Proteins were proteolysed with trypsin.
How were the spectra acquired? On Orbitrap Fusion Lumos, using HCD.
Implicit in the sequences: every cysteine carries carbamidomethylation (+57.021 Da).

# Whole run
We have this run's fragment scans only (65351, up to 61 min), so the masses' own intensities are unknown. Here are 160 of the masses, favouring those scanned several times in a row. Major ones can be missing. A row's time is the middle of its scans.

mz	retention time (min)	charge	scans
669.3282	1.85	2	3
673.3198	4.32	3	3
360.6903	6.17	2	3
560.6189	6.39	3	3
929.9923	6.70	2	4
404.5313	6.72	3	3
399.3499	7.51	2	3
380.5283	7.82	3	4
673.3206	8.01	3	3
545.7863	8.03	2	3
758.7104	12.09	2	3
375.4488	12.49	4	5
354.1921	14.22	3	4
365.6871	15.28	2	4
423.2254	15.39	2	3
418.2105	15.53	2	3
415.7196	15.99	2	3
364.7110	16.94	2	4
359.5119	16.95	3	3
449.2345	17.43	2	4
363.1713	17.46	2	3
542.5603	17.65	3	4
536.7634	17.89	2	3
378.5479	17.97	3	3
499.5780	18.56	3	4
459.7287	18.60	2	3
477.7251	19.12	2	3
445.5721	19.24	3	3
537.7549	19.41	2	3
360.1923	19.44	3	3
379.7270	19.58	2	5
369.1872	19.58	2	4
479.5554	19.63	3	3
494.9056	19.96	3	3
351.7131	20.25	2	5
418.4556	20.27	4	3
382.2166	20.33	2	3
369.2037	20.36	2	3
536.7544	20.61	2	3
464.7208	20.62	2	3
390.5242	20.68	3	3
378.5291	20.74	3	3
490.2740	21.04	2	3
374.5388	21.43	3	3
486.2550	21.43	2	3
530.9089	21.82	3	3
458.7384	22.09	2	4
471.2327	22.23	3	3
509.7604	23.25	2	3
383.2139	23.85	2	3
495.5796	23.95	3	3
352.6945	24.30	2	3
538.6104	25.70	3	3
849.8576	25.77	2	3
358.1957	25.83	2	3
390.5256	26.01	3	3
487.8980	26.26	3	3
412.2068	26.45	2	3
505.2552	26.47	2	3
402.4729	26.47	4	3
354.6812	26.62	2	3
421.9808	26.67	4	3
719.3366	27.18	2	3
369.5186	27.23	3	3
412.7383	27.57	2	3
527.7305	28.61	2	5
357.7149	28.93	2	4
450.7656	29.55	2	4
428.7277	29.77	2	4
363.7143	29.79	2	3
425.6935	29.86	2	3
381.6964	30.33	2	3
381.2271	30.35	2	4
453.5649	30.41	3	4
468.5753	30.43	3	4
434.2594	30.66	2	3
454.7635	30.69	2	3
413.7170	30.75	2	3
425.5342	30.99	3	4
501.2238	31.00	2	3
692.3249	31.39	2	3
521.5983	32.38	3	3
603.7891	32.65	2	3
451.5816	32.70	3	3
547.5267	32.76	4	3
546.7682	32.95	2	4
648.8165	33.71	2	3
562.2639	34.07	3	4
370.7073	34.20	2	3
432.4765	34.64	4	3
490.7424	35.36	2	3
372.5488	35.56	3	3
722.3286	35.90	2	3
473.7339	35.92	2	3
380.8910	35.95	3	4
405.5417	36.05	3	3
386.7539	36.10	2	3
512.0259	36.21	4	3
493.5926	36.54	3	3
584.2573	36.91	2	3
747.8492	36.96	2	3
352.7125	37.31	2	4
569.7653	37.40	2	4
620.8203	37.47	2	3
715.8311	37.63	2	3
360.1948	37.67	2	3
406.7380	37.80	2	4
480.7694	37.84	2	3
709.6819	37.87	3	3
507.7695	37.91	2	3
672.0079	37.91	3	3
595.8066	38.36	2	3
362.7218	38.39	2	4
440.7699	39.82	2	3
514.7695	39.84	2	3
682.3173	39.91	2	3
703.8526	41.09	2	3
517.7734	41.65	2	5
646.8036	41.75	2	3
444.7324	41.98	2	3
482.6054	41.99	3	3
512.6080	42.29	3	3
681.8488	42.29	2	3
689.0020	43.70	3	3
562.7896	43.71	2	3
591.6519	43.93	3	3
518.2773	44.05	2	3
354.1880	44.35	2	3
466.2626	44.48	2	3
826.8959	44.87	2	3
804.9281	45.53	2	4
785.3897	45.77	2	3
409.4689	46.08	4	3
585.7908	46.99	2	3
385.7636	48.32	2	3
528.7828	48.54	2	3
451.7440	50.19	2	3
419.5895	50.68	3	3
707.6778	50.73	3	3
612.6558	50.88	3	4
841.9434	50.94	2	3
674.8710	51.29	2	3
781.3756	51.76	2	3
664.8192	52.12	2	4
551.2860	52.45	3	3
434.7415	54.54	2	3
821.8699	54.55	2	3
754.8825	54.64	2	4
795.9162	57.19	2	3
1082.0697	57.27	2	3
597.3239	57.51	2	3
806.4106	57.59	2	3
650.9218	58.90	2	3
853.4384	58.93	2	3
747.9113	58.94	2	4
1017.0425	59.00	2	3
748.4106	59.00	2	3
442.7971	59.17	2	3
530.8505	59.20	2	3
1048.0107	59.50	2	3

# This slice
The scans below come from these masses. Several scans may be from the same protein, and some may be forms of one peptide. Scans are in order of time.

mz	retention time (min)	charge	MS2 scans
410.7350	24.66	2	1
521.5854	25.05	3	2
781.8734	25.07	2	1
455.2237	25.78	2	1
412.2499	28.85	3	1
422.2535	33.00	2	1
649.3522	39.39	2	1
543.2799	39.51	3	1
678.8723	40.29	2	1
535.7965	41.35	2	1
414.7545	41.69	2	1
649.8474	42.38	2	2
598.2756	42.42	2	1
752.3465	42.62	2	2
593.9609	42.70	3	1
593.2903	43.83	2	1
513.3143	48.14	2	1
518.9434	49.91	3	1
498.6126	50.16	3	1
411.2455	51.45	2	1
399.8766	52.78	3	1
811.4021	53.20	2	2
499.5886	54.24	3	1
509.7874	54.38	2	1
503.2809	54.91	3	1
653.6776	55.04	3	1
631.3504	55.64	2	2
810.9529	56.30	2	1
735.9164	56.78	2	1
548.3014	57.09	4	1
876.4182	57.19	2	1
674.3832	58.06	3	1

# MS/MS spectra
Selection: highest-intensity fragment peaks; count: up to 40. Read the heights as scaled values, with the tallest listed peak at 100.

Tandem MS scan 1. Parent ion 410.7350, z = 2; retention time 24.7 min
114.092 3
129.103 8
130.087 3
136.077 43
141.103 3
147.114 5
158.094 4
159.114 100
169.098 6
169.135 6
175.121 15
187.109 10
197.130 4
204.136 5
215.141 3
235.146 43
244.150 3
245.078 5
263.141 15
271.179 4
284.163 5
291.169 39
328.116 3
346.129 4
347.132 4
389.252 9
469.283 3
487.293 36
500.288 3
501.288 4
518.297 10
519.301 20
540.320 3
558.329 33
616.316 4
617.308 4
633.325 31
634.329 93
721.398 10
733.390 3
Peak annotations: 147.114 y1 +K | 204.136 y2 +G | 291.169 y3 +S | 487.293 y5 +PV | 244.150 y5(2+) | 558.329 y6 +A | 721.398 y7 +Y | 263.141 b2 +VY | 129.103 y1-H2O | 130.087 y1-NH3 | 187.109 y2-NH3 | 469.283 y5-H2O | 540.320 y6-H2O | 235.146 a2 | 141.103 int(AP-CO) | 169.098 int(AP) | 169.135 int(PV-CO) | 197.130 int(PV) | 284.163 int(PVS) | 136.077 Y immonium
Candidate peptides:
#1 VYAPVSGK | 99%

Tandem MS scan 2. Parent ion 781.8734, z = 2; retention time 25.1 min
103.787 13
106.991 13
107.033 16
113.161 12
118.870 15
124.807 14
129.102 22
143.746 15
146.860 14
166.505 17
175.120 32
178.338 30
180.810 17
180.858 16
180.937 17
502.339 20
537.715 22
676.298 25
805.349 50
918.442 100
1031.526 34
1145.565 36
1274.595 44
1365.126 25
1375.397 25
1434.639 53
Peak annotations: 175.120 y1 +R | 676.298 y6 | 805.349 y7 +E | 918.442 y8 +I | 1031.526 y9 +I | 1145.565 y10 +N | 1274.595 y11 +E | 1434.639 y12 +C
Candidate peptides:
#1 KCENIIEQNSGDR | 99%

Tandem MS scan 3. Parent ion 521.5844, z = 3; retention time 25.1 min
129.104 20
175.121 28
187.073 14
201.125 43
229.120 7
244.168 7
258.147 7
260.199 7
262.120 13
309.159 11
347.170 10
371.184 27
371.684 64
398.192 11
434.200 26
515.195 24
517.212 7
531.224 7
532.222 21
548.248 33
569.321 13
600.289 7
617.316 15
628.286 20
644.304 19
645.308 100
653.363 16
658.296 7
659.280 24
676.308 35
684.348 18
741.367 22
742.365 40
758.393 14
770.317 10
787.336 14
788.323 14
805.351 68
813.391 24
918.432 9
The same neutral mass as scan 2, in a different charge state and at about the same time. Recurring here: scan 2's y1, y6, y7 and y8.
Peak annotations: 175.121 y1 +R | 347.170 y3 +GD | 434.200 y4 +S | 548.248 y5 +N | 676.308 y6 +Q | 805.351 y7 +E | 918.432 y8 +I | 532.222 b4 | 645.308 b5 +I | 758.393 b6 +I | 531.224 y5-NH3 | 658.296 y6-H2O | 659.280 y6-NH3 | 787.336 y7-H2O | 788.323 y7-NH3 | 515.195 b4-NH3 | 628.286 b5-NH3 | 741.367 b6-NH3 | 371.184 b6-NH3(2+) | 617.316 a5 | 517.212 int(CENI)
Candidate peptides:
#1 KCENIIEQNSGDR | 99%

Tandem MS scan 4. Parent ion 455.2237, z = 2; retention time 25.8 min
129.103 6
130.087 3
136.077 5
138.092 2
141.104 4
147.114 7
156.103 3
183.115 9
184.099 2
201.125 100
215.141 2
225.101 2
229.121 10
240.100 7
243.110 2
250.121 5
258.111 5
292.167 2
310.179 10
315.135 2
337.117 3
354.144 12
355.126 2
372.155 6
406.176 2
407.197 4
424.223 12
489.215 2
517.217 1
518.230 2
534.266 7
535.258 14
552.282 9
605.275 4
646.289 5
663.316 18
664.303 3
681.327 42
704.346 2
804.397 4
Peak annotations: 147.114 y1 +K | 310.179 y2 +Y | 424.223 y3 +N | 552.282 y4 +Q | 681.327 y5 +E | 229.121 b2 +DL | 129.103 y1-H2O | 130.087 y1-NH3 | 292.167 y2-H2O | 407.197 y3-NH3 | 535.258 y4-NH3 | 663.316 y5-H2O | 664.303 y5-NH3 | 201.125 a2 | 240.100 int(EQ-H2O) | 243.110 int(QN) | 258.111 int(EQ) | 354.144 int(EQN-H2O) | 372.155 int(EQN) | 406.176 int(QNY) | 136.077 Y immonium
Candidate peptides:
#1 DLEQNYK | 99%

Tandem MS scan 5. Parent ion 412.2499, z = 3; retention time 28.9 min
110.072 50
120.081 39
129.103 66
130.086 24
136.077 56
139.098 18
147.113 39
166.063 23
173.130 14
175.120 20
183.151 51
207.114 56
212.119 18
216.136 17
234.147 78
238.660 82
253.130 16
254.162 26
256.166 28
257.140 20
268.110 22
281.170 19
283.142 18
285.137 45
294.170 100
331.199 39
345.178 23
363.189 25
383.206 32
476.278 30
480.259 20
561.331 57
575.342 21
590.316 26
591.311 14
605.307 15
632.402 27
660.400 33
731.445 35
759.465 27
Peak annotations: 147.113 y1 +K | 234.147 y2 +S | 363.189 y3 +E | 476.278 y4 +I | 575.342 y5 +V | 731.445 y7 +GV | 294.170 b2 +RH | 561.331 b5 +PLG | 281.170 b5(2+) | 660.400 b6 +V | 759.465 b7 +V | 129.103 y1-H2O | 130.086 y1-NH3 | 216.136 y2-H2O | 345.178 y3-H2O | 632.402 a6 | 256.166 int(GVV) | 110.072 H immonium
Candidate peptides:
#1 RHPLGVVIESK | 99%

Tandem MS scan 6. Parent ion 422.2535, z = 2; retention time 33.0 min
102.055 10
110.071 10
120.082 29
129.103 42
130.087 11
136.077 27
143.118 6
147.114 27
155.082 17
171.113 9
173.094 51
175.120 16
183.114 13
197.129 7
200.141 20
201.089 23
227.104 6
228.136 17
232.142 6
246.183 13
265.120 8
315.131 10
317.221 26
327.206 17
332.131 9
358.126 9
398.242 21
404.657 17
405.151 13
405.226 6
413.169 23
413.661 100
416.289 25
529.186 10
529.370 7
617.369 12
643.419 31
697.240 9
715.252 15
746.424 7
Peak annotations: 147.114 y1 +K | 246.183 y2 +V | 317.221 y3 +A | 416.289 y4 +V | 529.370 y5 +I | 643.419 y6 +N | 201.089 b2 +AE | 315.131 b3 +N | 129.103 y1-H2O | 130.087 y1-NH3 | 173.094 a2 | 327.206 int(NIV) | 398.242 int(NIVA) | 102.055 E immonium
Candidate peptides:
#1 AENIVAVK | 99%

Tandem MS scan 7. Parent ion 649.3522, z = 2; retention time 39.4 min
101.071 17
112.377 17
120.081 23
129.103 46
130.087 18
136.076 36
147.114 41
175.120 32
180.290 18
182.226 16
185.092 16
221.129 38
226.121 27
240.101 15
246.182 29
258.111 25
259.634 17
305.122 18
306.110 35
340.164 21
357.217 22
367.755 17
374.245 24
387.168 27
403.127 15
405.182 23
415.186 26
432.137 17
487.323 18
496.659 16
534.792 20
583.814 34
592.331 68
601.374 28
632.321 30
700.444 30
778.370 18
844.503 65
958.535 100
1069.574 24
Peak annotations: 147.114 y1 +K | 246.182 y2 +V | 374.245 y3 +Q | 487.323 y4 +L | 601.374 y5 +N | 700.444 y6 +V | 844.503 y8 +GS | 958.535 y9 +N | 592.331 y11(2+) +PQ | 340.164 b3 +NPQ | 129.103 y1-H2O | 130.087 y1-NH3 | 357.217 y3-NH3 | 1069.574 y10-NH3 | 534.792 y10-H2O(2+) | 583.814 y11-NH3(2+) | 226.121 int(PQ) | 387.168 int(QNGS) | 101.071 Q immonium
Candidate peptides:
#1 NPQNGSVNLQVK | 99%

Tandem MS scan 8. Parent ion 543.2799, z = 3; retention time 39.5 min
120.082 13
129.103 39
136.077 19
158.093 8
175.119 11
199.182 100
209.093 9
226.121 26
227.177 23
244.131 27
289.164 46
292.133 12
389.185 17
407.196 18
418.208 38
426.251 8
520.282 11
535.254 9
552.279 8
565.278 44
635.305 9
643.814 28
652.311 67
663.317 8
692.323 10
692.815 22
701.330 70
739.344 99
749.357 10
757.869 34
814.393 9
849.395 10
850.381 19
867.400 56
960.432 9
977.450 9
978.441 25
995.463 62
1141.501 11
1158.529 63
Peak annotations: 175.119 y1 +R | 289.164 y3 +GG | 418.208 y4 +E | 565.278 y5 +F | 652.311 y6 +S | 739.344 y7 +S | 867.400 y8 +Q | 995.463 y9 +Q | 1158.529 y10 +Y | 643.814 y11(2+) +K | 701.330 y12(2+) +D | 757.869 y13(2+) +I | 227.177 b2 +II | 158.093 y1-NH3 | 849.395 y8-H2O | 850.381 y8-NH3 | 977.450 y9-H2O | 978.441 y9-NH3 | 1141.501 y10-NH3 | 635.305 y11-NH3(2+) | 692.323 y12-H2O(2+) | 692.815 y12-NH3(2+) | 749.357 y13-NH3(2+) | 199.182 a2 | 244.131 int(DK) | 292.133 int(YQ) | 407.196 int(DKY) | 520.282 int(IDKY) | 535.254 int(DKYQ) | 120.082 F immonium | 136.077 Y immonium
Candidate peptides:
#1 IIDKYQQSSFEGGR | 99%

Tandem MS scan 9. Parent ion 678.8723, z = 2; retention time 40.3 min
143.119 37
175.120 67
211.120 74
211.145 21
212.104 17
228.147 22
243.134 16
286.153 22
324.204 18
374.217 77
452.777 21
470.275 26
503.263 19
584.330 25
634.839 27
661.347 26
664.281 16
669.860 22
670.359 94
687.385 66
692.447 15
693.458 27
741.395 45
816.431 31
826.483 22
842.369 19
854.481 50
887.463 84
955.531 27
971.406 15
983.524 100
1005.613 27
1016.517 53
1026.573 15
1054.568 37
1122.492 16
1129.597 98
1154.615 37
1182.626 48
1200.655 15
Peak annotations: 175.120 y1 +R | 374.217 y3 +AQ | 503.263 y4 +E | 687.385 y6 +AL | 816.431 y7 +E | 887.463 y8 +A | 1016.517 y9 +E | 1129.597 y10 +L | 228.147 b2 +AR | 470.275 b4 +LE | 670.359 b6 +AE | 741.395 b7 +A | 854.481 b8 +L | 983.524 b9 +E | 1054.568 b10 +A | 1182.626 b11 +Q | 286.153 y2-NH3 | 634.839 y11-NH3(2+) | 211.120 b2-NH3 | 324.204 b3-NH3 | 826.483 a8 | 955.531 a9 | 1026.573 a10 | 669.860 p-H2O(2+) | 243.134 int(LE)
Candidate peptides:
#1 ARLEAEALEAQR | 99%

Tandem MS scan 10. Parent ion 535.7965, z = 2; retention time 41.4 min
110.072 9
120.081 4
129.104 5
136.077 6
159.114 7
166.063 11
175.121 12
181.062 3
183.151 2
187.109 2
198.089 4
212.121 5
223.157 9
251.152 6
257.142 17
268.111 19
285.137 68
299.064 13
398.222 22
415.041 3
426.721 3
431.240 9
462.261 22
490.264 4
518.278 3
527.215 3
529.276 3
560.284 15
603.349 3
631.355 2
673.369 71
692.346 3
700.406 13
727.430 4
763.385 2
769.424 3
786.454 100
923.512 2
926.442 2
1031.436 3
Peak annotations: 175.121 y1 +R | 431.240 y4 +NAA | 560.284 y5 +E | 673.369 y6 +L | 786.454 y7 +I | 923.512 y8 +H | 462.261 y8(2+) | 285.137 b2 +FH | 398.222 b3 +I | 769.424 y7-NH3 | 257.142 a2 | 223.157 int(HI-CO) | 251.152 int(HI) | 110.072 H immonium | 120.081 F immonium
Candidate peptides:
#1 FHILENAAR | 99%

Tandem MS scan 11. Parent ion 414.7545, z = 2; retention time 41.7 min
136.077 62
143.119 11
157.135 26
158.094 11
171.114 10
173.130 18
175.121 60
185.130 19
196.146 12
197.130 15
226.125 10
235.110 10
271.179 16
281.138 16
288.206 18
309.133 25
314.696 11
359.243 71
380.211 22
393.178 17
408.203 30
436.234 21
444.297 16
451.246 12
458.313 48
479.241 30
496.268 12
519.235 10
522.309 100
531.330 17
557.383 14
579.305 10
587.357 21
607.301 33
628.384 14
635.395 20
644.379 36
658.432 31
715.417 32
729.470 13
Peak annotations: 175.121 y1 +R | 444.297 y4 +GLV | 644.379 y6 +AE | 715.417 y7 +A | 185.130 b2 +IA | 158.094 y1-NH3 | 157.135 a2
Candidate peptides:
#1 IAAEGLVR | 95%

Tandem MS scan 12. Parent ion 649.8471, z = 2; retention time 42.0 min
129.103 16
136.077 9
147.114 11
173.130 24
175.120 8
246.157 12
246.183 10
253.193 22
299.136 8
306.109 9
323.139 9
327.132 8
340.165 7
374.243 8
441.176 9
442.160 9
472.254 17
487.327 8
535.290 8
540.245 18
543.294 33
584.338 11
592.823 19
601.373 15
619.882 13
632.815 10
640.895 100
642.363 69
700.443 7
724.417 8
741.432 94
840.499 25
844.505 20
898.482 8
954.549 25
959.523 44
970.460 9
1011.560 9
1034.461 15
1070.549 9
Relative to scan 7, the neutral mass is about 0.99 Da heavier. Shared peaks include that scan's b3, y1, y2, y3, y4, y5, y6 and y8. Moved by the same mass, divided by the ion's charge: that scan's y9 to 959.523, y11(2+) to 592.823.
Peak annotations: 147.114 y1 +K | 246.183 y2 +V | 374.243 y3 +Q | 487.327 y4 +L | 601.373 y5 +N | 700.443 y6 +V | 844.505 y8 +GS | 959.523 y9 +N[Deamidated] | 592.823 y11(2+) +PQ | 340.165 b3 +NPQ | 129.103 y1-H2O | 1070.549 y10-NH3 | 535.290 y10-H2O(2+) | 323.139 b3-NH3
Candidate peptides:
#1 NPQN[Deamidated]GSVNLQVK | 99%

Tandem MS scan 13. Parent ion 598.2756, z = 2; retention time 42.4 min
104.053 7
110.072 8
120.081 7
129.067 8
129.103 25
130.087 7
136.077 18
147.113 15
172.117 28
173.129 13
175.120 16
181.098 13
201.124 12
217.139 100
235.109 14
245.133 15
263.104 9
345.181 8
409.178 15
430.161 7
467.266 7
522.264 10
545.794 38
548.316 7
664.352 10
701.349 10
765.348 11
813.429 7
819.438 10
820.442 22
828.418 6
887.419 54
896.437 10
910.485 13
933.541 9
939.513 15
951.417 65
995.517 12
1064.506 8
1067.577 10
Peak annotations: 147.113 y1 +K | 409.178 y3 +M[Oxidation]D | 522.264 y4 +I | 765.348 y6 +NE | 951.417 y8 +GE | 1064.506 y9 +I | 245.133 b2 +MI | 129.103 y1-H2O | 130.087 y1-NH3 | 345.181 y3-CH4SO | 701.349 y6-CH4SO | 887.419 y8-CH4SO | 217.139 a2 | 430.161 int(GENE) | 104.053 M immonium
Candidate peptides:
#1 MIGENEIM[Oxidation]DK | 99%

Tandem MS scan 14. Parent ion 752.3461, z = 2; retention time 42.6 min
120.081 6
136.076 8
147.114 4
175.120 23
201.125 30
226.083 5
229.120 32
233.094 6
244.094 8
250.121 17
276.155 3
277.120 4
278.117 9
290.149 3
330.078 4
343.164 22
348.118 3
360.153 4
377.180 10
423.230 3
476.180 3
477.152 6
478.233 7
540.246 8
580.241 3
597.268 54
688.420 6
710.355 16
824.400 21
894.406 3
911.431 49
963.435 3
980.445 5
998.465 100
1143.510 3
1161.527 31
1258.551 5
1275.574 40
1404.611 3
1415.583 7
Peak annotations: 175.120 y1 +R | 290.149 y2 +D | 377.180 y3 +S | 540.246 y4 +Y | 597.268 y5 +G | 710.355 y6 +I | 824.400 y7 +N | 911.431 y8 +S | 998.465 y9 +S | 1161.527 y10 +Y | 1275.574 y11 +N | 1404.611 y12 +E | 229.120 b2 +VE | 343.164 b3 +N | 360.153 y3-NH3 | 580.241 y5-NH3 | 894.406 y8-NH3 | 980.445 y9-H2O | 1143.510 y10-H2O | 1258.551 y11-NH3 | 201.125 a2 | 226.083 int(EN-H2O) | 244.094 int(EN) | 250.121 int(NY-CO) | 278.117 int(NY) | 136.076 Y immonium
Candidate peptides:
#1 VENYSSNIGYSDR | 99%

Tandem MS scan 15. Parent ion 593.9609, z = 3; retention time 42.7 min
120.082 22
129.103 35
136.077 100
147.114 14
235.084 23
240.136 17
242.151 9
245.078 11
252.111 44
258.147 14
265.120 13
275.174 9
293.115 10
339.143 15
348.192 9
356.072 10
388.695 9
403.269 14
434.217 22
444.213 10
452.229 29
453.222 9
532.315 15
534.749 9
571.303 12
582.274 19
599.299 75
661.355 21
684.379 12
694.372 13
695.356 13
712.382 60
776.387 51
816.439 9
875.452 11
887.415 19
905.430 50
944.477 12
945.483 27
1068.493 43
Peak annotations: 147.114 y1 +K | 275.174 y2 +Q | 403.269 y3 +K | 532.315 y4 +E | 661.355 y5 +E | 776.387 y6 +D | 388.695 y6(2+) | 905.430 y7 +E | 453.222 y7(2+) | 1068.493 y8 +Y | 534.749 y8(2+) | 252.111 b2 +NH | 339.143 b3 +S | 452.229 b4 +I | 599.299 b5 +F | 712.382 b6 +L | 875.452 b7 +Y | 129.103 y1-H2O | 258.147 y2-NH3 | 887.415 y7-H2O | 444.213 y7-H2O(2+) | 235.084 b2-NH3 | 434.217 b4-H2O | 582.274 b5-NH3 | 694.372 b6-H2O | 695.356 b6-NH3 | 571.303 a5 | 245.078 int(ED) | 265.120 int(YE-CO) | 293.115 int(YE) | 348.192 int(SIF) | 120.082 F immonium | 136.077 Y immonium
Candidate peptides:
#1 NHSIFLYEDEEKQK | 99%

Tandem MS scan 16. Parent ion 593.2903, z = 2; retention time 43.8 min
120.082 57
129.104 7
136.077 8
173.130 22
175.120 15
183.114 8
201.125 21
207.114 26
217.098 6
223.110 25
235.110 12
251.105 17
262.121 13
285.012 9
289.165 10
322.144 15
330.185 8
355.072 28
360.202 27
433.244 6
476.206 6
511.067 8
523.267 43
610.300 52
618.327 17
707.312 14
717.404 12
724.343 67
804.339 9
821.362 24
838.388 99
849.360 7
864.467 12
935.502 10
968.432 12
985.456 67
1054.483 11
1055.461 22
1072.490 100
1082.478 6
Peak annotations: 175.120 y1 +R | 289.165 y2 +N | 360.202 y3 +A | 523.267 y4 +Y | 610.300 y5 +S | 724.343 y6 +N | 838.388 y7 +N | 985.456 y8 +F | 1072.490 y9 +S | 201.125 b2 +IS | 707.312 y6-NH3 | 821.362 y7-NH3 | 968.432 y8-NH3 | 1054.483 y9-H2O | 1055.461 y9-NH3 | 183.114 b2-H2O | 330.185 b3-H2O | 173.130 a2 | 207.114 int(SF-CO) | 217.098 int(SF-H2O) | 223.110 int(SY-CO) | 235.110 int(SF) | 251.105 int(SY) | 262.121 int(FN) | 322.144 int(SYA) | 120.082 F immonium | 136.077 Y immonium
Candidate peptides:
#1 ISFNNSYANR | 99%

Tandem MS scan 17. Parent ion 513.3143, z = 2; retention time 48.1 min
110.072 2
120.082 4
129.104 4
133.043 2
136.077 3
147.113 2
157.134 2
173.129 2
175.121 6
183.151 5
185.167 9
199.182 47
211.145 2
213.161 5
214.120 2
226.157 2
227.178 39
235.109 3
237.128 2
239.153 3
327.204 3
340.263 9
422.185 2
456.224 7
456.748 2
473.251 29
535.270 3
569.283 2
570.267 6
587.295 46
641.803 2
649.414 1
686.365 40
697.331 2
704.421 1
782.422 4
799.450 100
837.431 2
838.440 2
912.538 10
Peak annotations: 175.121 y1 +R | 473.251 y4 +PSN | 237.128 y4(2+) | 587.295 y5 +N | 686.365 y6 +V | 799.450 y7 +L | 912.538 y8 +I | 227.178 b2 +II | 340.263 b3 +L | 456.224 y4-NH3 | 569.283 y5-H2O | 570.267 y5-NH3 | 782.422 y7-NH3 | 199.182 a2 | 185.167 int(LV-CO) | 213.161 int(LV) | 214.120 int(VN) | 327.204 int(LVN)
Candidate peptides:
#1 IILVNPSNR | 99%

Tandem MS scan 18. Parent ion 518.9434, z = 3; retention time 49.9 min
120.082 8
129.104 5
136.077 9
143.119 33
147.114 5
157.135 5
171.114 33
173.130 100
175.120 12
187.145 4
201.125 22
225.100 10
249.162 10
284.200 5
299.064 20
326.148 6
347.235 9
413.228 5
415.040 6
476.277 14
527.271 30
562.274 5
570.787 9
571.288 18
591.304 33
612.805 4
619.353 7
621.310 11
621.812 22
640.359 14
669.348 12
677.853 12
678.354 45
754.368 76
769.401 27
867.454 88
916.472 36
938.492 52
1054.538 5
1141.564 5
Peak annotations: 175.120 y1 +R | 413.228 y3 +TH | 527.271 y4 +N | 640.359 y5 +I | 769.401 y6 +E | 916.472 y7 +F | 570.787 y9(2+) +SH | 621.310 y10(2+) +T | 677.853 y11(2+) +L | 201.125 b2 +SL | 562.274 y9-NH3(2+) | 173.130 a2 | 326.148 int(TSH) | 120.082 F immonium
Candidate peptides:
#1 SLLTSHFEINTHR | 99%

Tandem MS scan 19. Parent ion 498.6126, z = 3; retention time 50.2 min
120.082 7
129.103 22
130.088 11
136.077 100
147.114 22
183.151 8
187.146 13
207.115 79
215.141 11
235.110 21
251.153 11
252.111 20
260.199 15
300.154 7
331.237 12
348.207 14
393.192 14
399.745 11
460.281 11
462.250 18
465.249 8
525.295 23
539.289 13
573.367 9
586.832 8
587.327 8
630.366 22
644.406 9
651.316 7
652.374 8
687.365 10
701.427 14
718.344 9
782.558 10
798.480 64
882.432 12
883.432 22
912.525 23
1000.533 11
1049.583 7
Peak annotations: 147.114 y1 +K | 260.199 y2 +I | 331.237 y3 +A | 460.281 y4 +Q[Deamidated] | 573.367 y5 +L | 644.406 y6 +A | 701.427 y7 +G | 798.480 y8 +P | 399.745 y8(2+) | 912.525 y9 +N | 1049.583 y10 +H | 525.295 y10(2+) | 630.366 y12(2+) +PL | 235.110 b2 +YA | 129.103 y1-H2O | 130.088 y1-NH3 | 207.115 a2 | 251.153 int(LH) | 252.111 int(HN) | 348.207 int(PLH) | 462.250 int(PLHN) | 539.289 int(PGALQ[Deamidated]A) | 136.077 Y immonium
Candidate peptides:
#1 YAPLHNPGALQ[Deamidated]AIK | 99%

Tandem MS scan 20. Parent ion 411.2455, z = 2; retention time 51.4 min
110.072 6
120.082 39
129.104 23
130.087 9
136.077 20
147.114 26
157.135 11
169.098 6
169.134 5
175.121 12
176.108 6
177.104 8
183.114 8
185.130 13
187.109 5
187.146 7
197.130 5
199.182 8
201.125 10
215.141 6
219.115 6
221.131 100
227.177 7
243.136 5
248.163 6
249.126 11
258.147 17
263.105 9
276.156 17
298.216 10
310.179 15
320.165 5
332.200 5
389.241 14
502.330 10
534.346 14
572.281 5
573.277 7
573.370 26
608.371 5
Peak annotations: 147.114 y1 +K | 276.156 y2 +E | 389.241 y3 +I | 502.330 y4 +L | 573.370 y5 +A | 249.126 b2 +TF | 320.165 b3 +A | 129.104 y1-H2O | 130.087 y1-NH3 | 258.147 y2-H2O | 221.131 a2 | 157.135 int(AL-CO) | 185.130 int(AL) | 199.182 int(LI-CO) | 215.141 int(IE-CO) | 219.115 int(FA) | 227.177 int(LI) | 243.136 int(IE) | 298.216 int(ALI) | 332.200 int(FAL) | 120.082 F immonium
Candidate peptides:
#1 TFALIEK | 98%

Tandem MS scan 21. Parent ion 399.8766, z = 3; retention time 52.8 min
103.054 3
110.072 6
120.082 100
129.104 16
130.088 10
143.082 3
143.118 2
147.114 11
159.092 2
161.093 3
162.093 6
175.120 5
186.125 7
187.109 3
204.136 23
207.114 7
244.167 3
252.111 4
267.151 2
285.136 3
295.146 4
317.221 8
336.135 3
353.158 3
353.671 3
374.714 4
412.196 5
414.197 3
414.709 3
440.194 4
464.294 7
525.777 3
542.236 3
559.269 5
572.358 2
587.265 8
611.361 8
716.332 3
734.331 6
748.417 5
Peak annotations: 147.114 y1 +K | 204.136 y2 +G | 317.221 y3 +L | 464.294 y4 +F | 611.361 y5 +F | 748.417 y6 +H | 374.714 y6(2+) | 525.777 y9(2+) +STN | 587.265 b5 | 734.331 b6 +F | 129.104 y1-H2O | 130.088 y1-NH3 | 186.125 y2-H2O | 187.109 y2-NH3 | 207.114 a2 | 559.269 a5 | 252.111 int(NH) | 267.151 int(FF-CO) | 285.136 int(HF) | 295.146 int(FF) | 353.158 int(TNH) | 440.194 int(STNH) | 110.072 H immonium | 120.082 F immonium
Candidate peptides:
#1 FSTNHFFLGK | 99%

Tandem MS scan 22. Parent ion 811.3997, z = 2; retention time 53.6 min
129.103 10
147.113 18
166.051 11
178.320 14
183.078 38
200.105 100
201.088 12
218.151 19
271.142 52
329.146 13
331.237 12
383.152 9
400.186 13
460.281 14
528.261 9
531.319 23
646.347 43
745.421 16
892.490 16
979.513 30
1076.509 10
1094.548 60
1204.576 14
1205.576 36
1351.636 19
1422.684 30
Peak annotations: 147.113 y1 +K | 218.151 y2 +A | 331.237 y3 +L | 460.281 y4 +E | 531.319 y5 +A | 646.347 y6 +D | 745.421 y7 +V | 892.490 y8 +F | 979.513 y9 +S | 1094.548 y10 +N[Deamidated] | 1351.636 y12 +EQ | 1422.684 y13 +A | 200.105 b2 +AQ | 271.142 b3 +A | 400.186 b4 +E | 129.103 y1-H2O | 1204.576 y11-H2O | 1205.576 y11-NH3 | 183.078 b2-NH3 | 383.152 b4-NH3 | 201.088 int(AE) | 329.146 int(QAE)
Candidate peptides:
#1 AQAEQN[Deamidated]SFVDAELAK | 98%

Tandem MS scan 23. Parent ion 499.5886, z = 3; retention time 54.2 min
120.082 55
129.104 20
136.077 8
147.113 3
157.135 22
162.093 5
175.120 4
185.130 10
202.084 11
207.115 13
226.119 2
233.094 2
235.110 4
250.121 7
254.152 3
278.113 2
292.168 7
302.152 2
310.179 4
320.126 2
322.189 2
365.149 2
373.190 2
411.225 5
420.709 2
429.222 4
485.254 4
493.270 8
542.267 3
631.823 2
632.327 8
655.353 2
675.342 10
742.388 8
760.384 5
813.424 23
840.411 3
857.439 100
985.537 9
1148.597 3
Peak annotations: 175.120 y1 +R | 322.189 y2 +F | 485.254 y3 +Y | 632.327 y4 +F | 760.384 y5 +Q | 857.439 y6 +P | 429.222 y6(2+) | 985.537 y7 +K | 493.270 y7(2+) | 1148.597 y8 +Y | 631.823 y9(2+) +N | 675.342 y10(2+) +S | 235.110 b2 +FS | 840.411 y6-NH3 | 420.709 y6-NH3(2+) | 207.115 a2 | 202.084 int(SN) | 226.119 int(PQ) | 250.121 int(NY-CO) | 278.113 int(NY) | 292.168 int(YK) | 365.149 int(SNY) | 373.190 int(PQF) | 120.082 F immonium | 136.077 Y immonium
Candidate peptides:
#1 FSNYKPQFYFR | 99%

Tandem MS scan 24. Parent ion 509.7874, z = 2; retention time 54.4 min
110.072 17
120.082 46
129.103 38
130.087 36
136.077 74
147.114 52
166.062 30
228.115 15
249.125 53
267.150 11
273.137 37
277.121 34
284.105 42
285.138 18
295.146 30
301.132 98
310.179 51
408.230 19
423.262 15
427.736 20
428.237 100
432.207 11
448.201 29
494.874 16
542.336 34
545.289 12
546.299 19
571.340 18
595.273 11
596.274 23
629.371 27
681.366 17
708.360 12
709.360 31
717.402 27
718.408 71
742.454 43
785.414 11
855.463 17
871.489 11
Peak annotations: 147.114 y1 +K | 542.336 y5 | 629.371 y6 +S | 742.454 y7 +I | 277.121 b2 +FE | 129.103 y1-H2O | 130.087 y1-NH3 | 427.736 y8-NH3(2+) | 249.125 a2 | 120.082 F immonium
Candidate peptides:
#1 FEISPNLAK | 99%

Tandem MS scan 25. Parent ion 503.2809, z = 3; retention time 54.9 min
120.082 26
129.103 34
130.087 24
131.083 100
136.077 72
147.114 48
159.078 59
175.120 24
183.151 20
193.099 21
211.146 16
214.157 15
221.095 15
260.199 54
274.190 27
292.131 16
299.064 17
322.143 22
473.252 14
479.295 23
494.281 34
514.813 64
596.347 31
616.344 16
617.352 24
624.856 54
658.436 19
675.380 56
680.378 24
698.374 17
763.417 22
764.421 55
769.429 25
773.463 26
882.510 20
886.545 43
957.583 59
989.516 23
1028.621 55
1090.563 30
Peak annotations: 147.114 y1 +K | 260.199 y2 +L | 658.436 y5 +RLE | 773.463 y6 +D | 886.545 y7 +I | 957.583 y8 +A | 479.295 y8(2+) | 1028.621 y9 +A | 514.813 y9(2+) | 596.347 y10(2+) +Y | 624.856 y11(2+) +G | 675.380 y12(2+) +T | 159.078 b2 +SA | 129.103 y1-H2O | 130.087 y1-NH3 | 616.344 y11-NH3(2+) | 131.083 a2 | 193.099 int(GY-CO) | 221.095 int(GY) | 292.131 int(GYA) | 322.143 int(TGY) | 136.077 Y immonium
Candidate peptides:
#1 SATGYAAIDRLELK | 99%

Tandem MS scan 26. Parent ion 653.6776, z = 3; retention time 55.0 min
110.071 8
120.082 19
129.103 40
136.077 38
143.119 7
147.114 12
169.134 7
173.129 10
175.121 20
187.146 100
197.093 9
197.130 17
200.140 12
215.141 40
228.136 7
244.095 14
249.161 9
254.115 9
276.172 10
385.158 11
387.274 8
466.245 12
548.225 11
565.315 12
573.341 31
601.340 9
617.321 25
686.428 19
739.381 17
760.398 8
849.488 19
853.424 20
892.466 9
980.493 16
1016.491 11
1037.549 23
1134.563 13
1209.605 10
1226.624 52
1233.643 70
Peak annotations: 175.121 y1 +R | 466.245 y3 +YQ | 565.315 y4 +V | 739.381 y6 +SS | 853.424 y7 +N | 1016.491 y8 +Y | 1226.624 y10 +PL | 215.141 b2 +TL | 1209.605 y10-NH3 | 197.130 b2-H2O | 187.146 a2 | 244.095 int(EN) | 276.172 int(FK) | 120.082 F immonium | 136.077 Y immonium
Candidate peptides:
#1 TLENFKPLYNSSVYQR | 99%

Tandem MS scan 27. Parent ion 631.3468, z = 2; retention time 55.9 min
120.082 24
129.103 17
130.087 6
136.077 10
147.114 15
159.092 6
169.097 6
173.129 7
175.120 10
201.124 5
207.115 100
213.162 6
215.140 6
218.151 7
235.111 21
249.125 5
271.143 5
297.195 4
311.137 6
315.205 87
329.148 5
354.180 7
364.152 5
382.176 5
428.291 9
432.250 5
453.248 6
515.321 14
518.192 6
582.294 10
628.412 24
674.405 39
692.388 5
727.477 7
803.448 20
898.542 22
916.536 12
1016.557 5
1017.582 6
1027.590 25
Peak annotations: 147.114 y1 +K | 218.151 y2 +A | 315.205 y3 +P | 428.291 y4 +I | 515.321 y5 +S | 628.412 y6 +L | 727.477 y7 +V | 898.542 y9 +GN | 1027.590 y10 +E | 235.111 b2 +SF | 364.152 b3 +E | 129.103 y1-H2O | 130.087 y1-NH3 | 201.124 y2-NH3 | 297.195 y3-H2O | 518.192 b5-NH3 | 207.115 a2 | 169.097 int(PA) | 213.162 int(VL) | 271.143 int(GNV) | 120.082 F immonium
Candidate peptides:
#1 SFEGNVLSIPAK | 99%
Likely interfering peptide: SGTTLEPAIAFR, charge 2, m/z 631.85; its peaks: 175.120 y1 | 674.405 y6 | 803.448 y7 | 916.536 y8 | 1017.582 y9

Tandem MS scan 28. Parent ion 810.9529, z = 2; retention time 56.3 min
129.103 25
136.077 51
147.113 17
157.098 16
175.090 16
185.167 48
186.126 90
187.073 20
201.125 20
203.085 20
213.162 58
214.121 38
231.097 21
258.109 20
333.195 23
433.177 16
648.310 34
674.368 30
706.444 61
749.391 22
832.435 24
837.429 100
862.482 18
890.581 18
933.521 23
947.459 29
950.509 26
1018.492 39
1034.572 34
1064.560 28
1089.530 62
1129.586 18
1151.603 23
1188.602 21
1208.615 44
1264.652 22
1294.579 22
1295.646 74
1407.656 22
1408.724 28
Peak annotations: 674.368 y6 | 837.429 y7 +Y | 950.509 y8 +I | 1064.560 y9 +N | 1151.603 y10 +S | 1208.615 y11 +G | 1295.646 y12 +S | 1408.724 y13 +L | 213.162 b2 +VL | 185.167 a2 | 201.125 int(LS) | 136.077 Y immonium
Candidate peptides:
#1 VLLSGSNIYNSLNAR | 90%
Likely interfering peptide: VGEATETALTCLVEK, charge 2, m/z 810.92; its peaks: 147.113 y1 | 157.098 b2 | 749.391 y6 | 862.482 y7 | 933.521 y8 | 1034.572 y9 | 1264.652 y11

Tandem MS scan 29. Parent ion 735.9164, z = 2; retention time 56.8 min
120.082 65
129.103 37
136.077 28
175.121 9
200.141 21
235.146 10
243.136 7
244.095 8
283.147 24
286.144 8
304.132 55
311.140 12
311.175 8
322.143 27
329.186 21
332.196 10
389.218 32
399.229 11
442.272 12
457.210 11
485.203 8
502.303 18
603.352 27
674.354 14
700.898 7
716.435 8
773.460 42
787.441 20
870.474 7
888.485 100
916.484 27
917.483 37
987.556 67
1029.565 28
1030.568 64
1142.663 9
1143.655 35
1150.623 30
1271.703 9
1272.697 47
Peak annotations: 175.121 y1 +R | 674.354 y6 | 787.441 y7 +I | 916.484 y8 +E | 1029.565 y9 +L | 1142.663 y10 +I | 1271.703 y11 +E | 200.141 b2 +AK | 329.186 b3 +E | 442.272 b4 +I | 311.175 b3-H2O
Candidate peptides:
#1 AKEILEIVEEAAR | 99%

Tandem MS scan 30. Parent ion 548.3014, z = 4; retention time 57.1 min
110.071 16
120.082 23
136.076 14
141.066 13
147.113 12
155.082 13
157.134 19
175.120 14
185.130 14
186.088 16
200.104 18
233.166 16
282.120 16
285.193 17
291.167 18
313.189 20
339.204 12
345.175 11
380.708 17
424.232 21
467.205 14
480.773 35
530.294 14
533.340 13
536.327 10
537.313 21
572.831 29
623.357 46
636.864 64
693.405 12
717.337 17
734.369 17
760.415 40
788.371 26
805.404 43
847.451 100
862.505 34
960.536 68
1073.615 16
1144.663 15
Peak annotations: 175.120 y1 +R | 536.327 y4 +LFT | 623.357 y5 +S | 760.415 y6 +H | 380.708 y6(2+) | 847.451 y7 +S | 424.232 y7(2+) | 960.536 y8 +I | 480.773 y8(2+) | 1073.615 y9 +I | 537.313 y9(2+) | 1144.663 y10 +A | 572.831 y10(2+) | 636.864 y12(2+) +GA | 693.405 y13(2+) +L | 862.505 y17(2+) | 186.088 b2 +AN | 467.205 b5 +SGH | 734.369 b8 +PGI | 805.404 b9 +A | 717.337 b8-NH3 | 788.371 b9-NH3 | 155.082 int(PG) | 157.134 int(IA-CO) | 185.130 int(IA) | 200.104 int(GAA) | 282.120 int(SGH) | 313.189 int(ALGA) | 339.204 int(PGIA) | 110.071 H immonium | 120.082 F immonium
Candidate peptides:
#1 ANSGHPGIALGAAIISHSLFTR | 90%

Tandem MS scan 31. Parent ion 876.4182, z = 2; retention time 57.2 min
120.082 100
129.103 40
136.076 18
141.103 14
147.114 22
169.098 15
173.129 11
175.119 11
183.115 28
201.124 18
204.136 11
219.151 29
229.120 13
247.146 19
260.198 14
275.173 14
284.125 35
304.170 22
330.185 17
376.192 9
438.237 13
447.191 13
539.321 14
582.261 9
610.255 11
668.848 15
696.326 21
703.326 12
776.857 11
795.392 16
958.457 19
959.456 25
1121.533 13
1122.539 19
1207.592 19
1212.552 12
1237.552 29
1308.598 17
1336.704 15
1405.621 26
Peak annotations: 147.114 y1 +K | 204.136 y2 +G | 275.173 y3 +A | 438.237 y4 +Y | 696.326 y6 +EE | 795.392 y7 +V | 958.457 y8 +Y | 1121.533 y9 +Y | 201.124 b2 +VT | 129.103 y1-H2O | 183.115 b2-H2O | 330.185 b3-H2O | 173.129 a2 | 141.103 int(PA-CO) | 169.098 int(PA) | 229.120 int(VE) | 284.125 int(PAD) | 447.191 int(PADY) | 610.255 int(PADYY) | 120.082 F immonium | 136.076 Y immonium
Candidate peptides:
#1 VTFPADYYVEEYAGK | 99%

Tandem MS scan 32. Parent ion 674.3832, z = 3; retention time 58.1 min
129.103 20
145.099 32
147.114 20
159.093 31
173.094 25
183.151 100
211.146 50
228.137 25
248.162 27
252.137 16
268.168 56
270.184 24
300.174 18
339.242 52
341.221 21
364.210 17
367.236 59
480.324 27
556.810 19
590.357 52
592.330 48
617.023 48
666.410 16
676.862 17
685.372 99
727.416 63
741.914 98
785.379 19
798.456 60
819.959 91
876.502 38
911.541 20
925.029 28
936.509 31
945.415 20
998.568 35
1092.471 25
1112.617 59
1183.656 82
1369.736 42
Peak annotations: -
Candidate peptides: none found

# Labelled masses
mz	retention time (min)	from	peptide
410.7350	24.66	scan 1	VYAPVSGK
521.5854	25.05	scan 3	KCENIIEQNSGDR
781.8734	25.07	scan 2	KCENIIEQNSGDR
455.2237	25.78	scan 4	DLEQNYK
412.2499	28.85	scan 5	RHPLGVVIESK
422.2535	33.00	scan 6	AENIVAVK
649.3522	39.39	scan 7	NPQNGSVNLQVK
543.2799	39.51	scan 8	IIDKYQQSSFEGGR
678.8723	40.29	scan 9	ARLEAEALEAQR
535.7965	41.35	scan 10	FHILENAAR
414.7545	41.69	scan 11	IAAEGLVR
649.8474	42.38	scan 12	NPQN[Deamidated]GSVNLQVK
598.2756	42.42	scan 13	MIGENEIM[Oxidation]DK
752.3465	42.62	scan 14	VENYSSNIGYSDR
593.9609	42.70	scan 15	NHSIFLYEDEEKQK
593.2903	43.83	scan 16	ISFNNSYANR
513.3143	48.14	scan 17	IILVNPSNR
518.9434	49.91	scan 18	SLLTSHFEINTHR
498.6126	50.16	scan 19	YAPLHNPGALQ[Deamidated]AIK
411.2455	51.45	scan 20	TFALIEK
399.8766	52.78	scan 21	FSTNHFFLGK
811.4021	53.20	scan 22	AQAEQN[Deamidated]SFVDAELAK
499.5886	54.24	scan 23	FSNYKPQFYFR
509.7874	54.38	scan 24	FEISPNLAK
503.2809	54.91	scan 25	SATGYAAIDRLELK
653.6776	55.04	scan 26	TLENFKPLYNSSVYQR
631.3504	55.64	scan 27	SFEGNVLSIPAK
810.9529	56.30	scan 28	VLLSGSNIYNSLNAR
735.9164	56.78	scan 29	AKEILEIVEEAAR
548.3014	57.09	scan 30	ANSGHPGIALGAAIISHSLFTR
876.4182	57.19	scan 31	VTFPADYYVEEYAGK
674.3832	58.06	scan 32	unassigned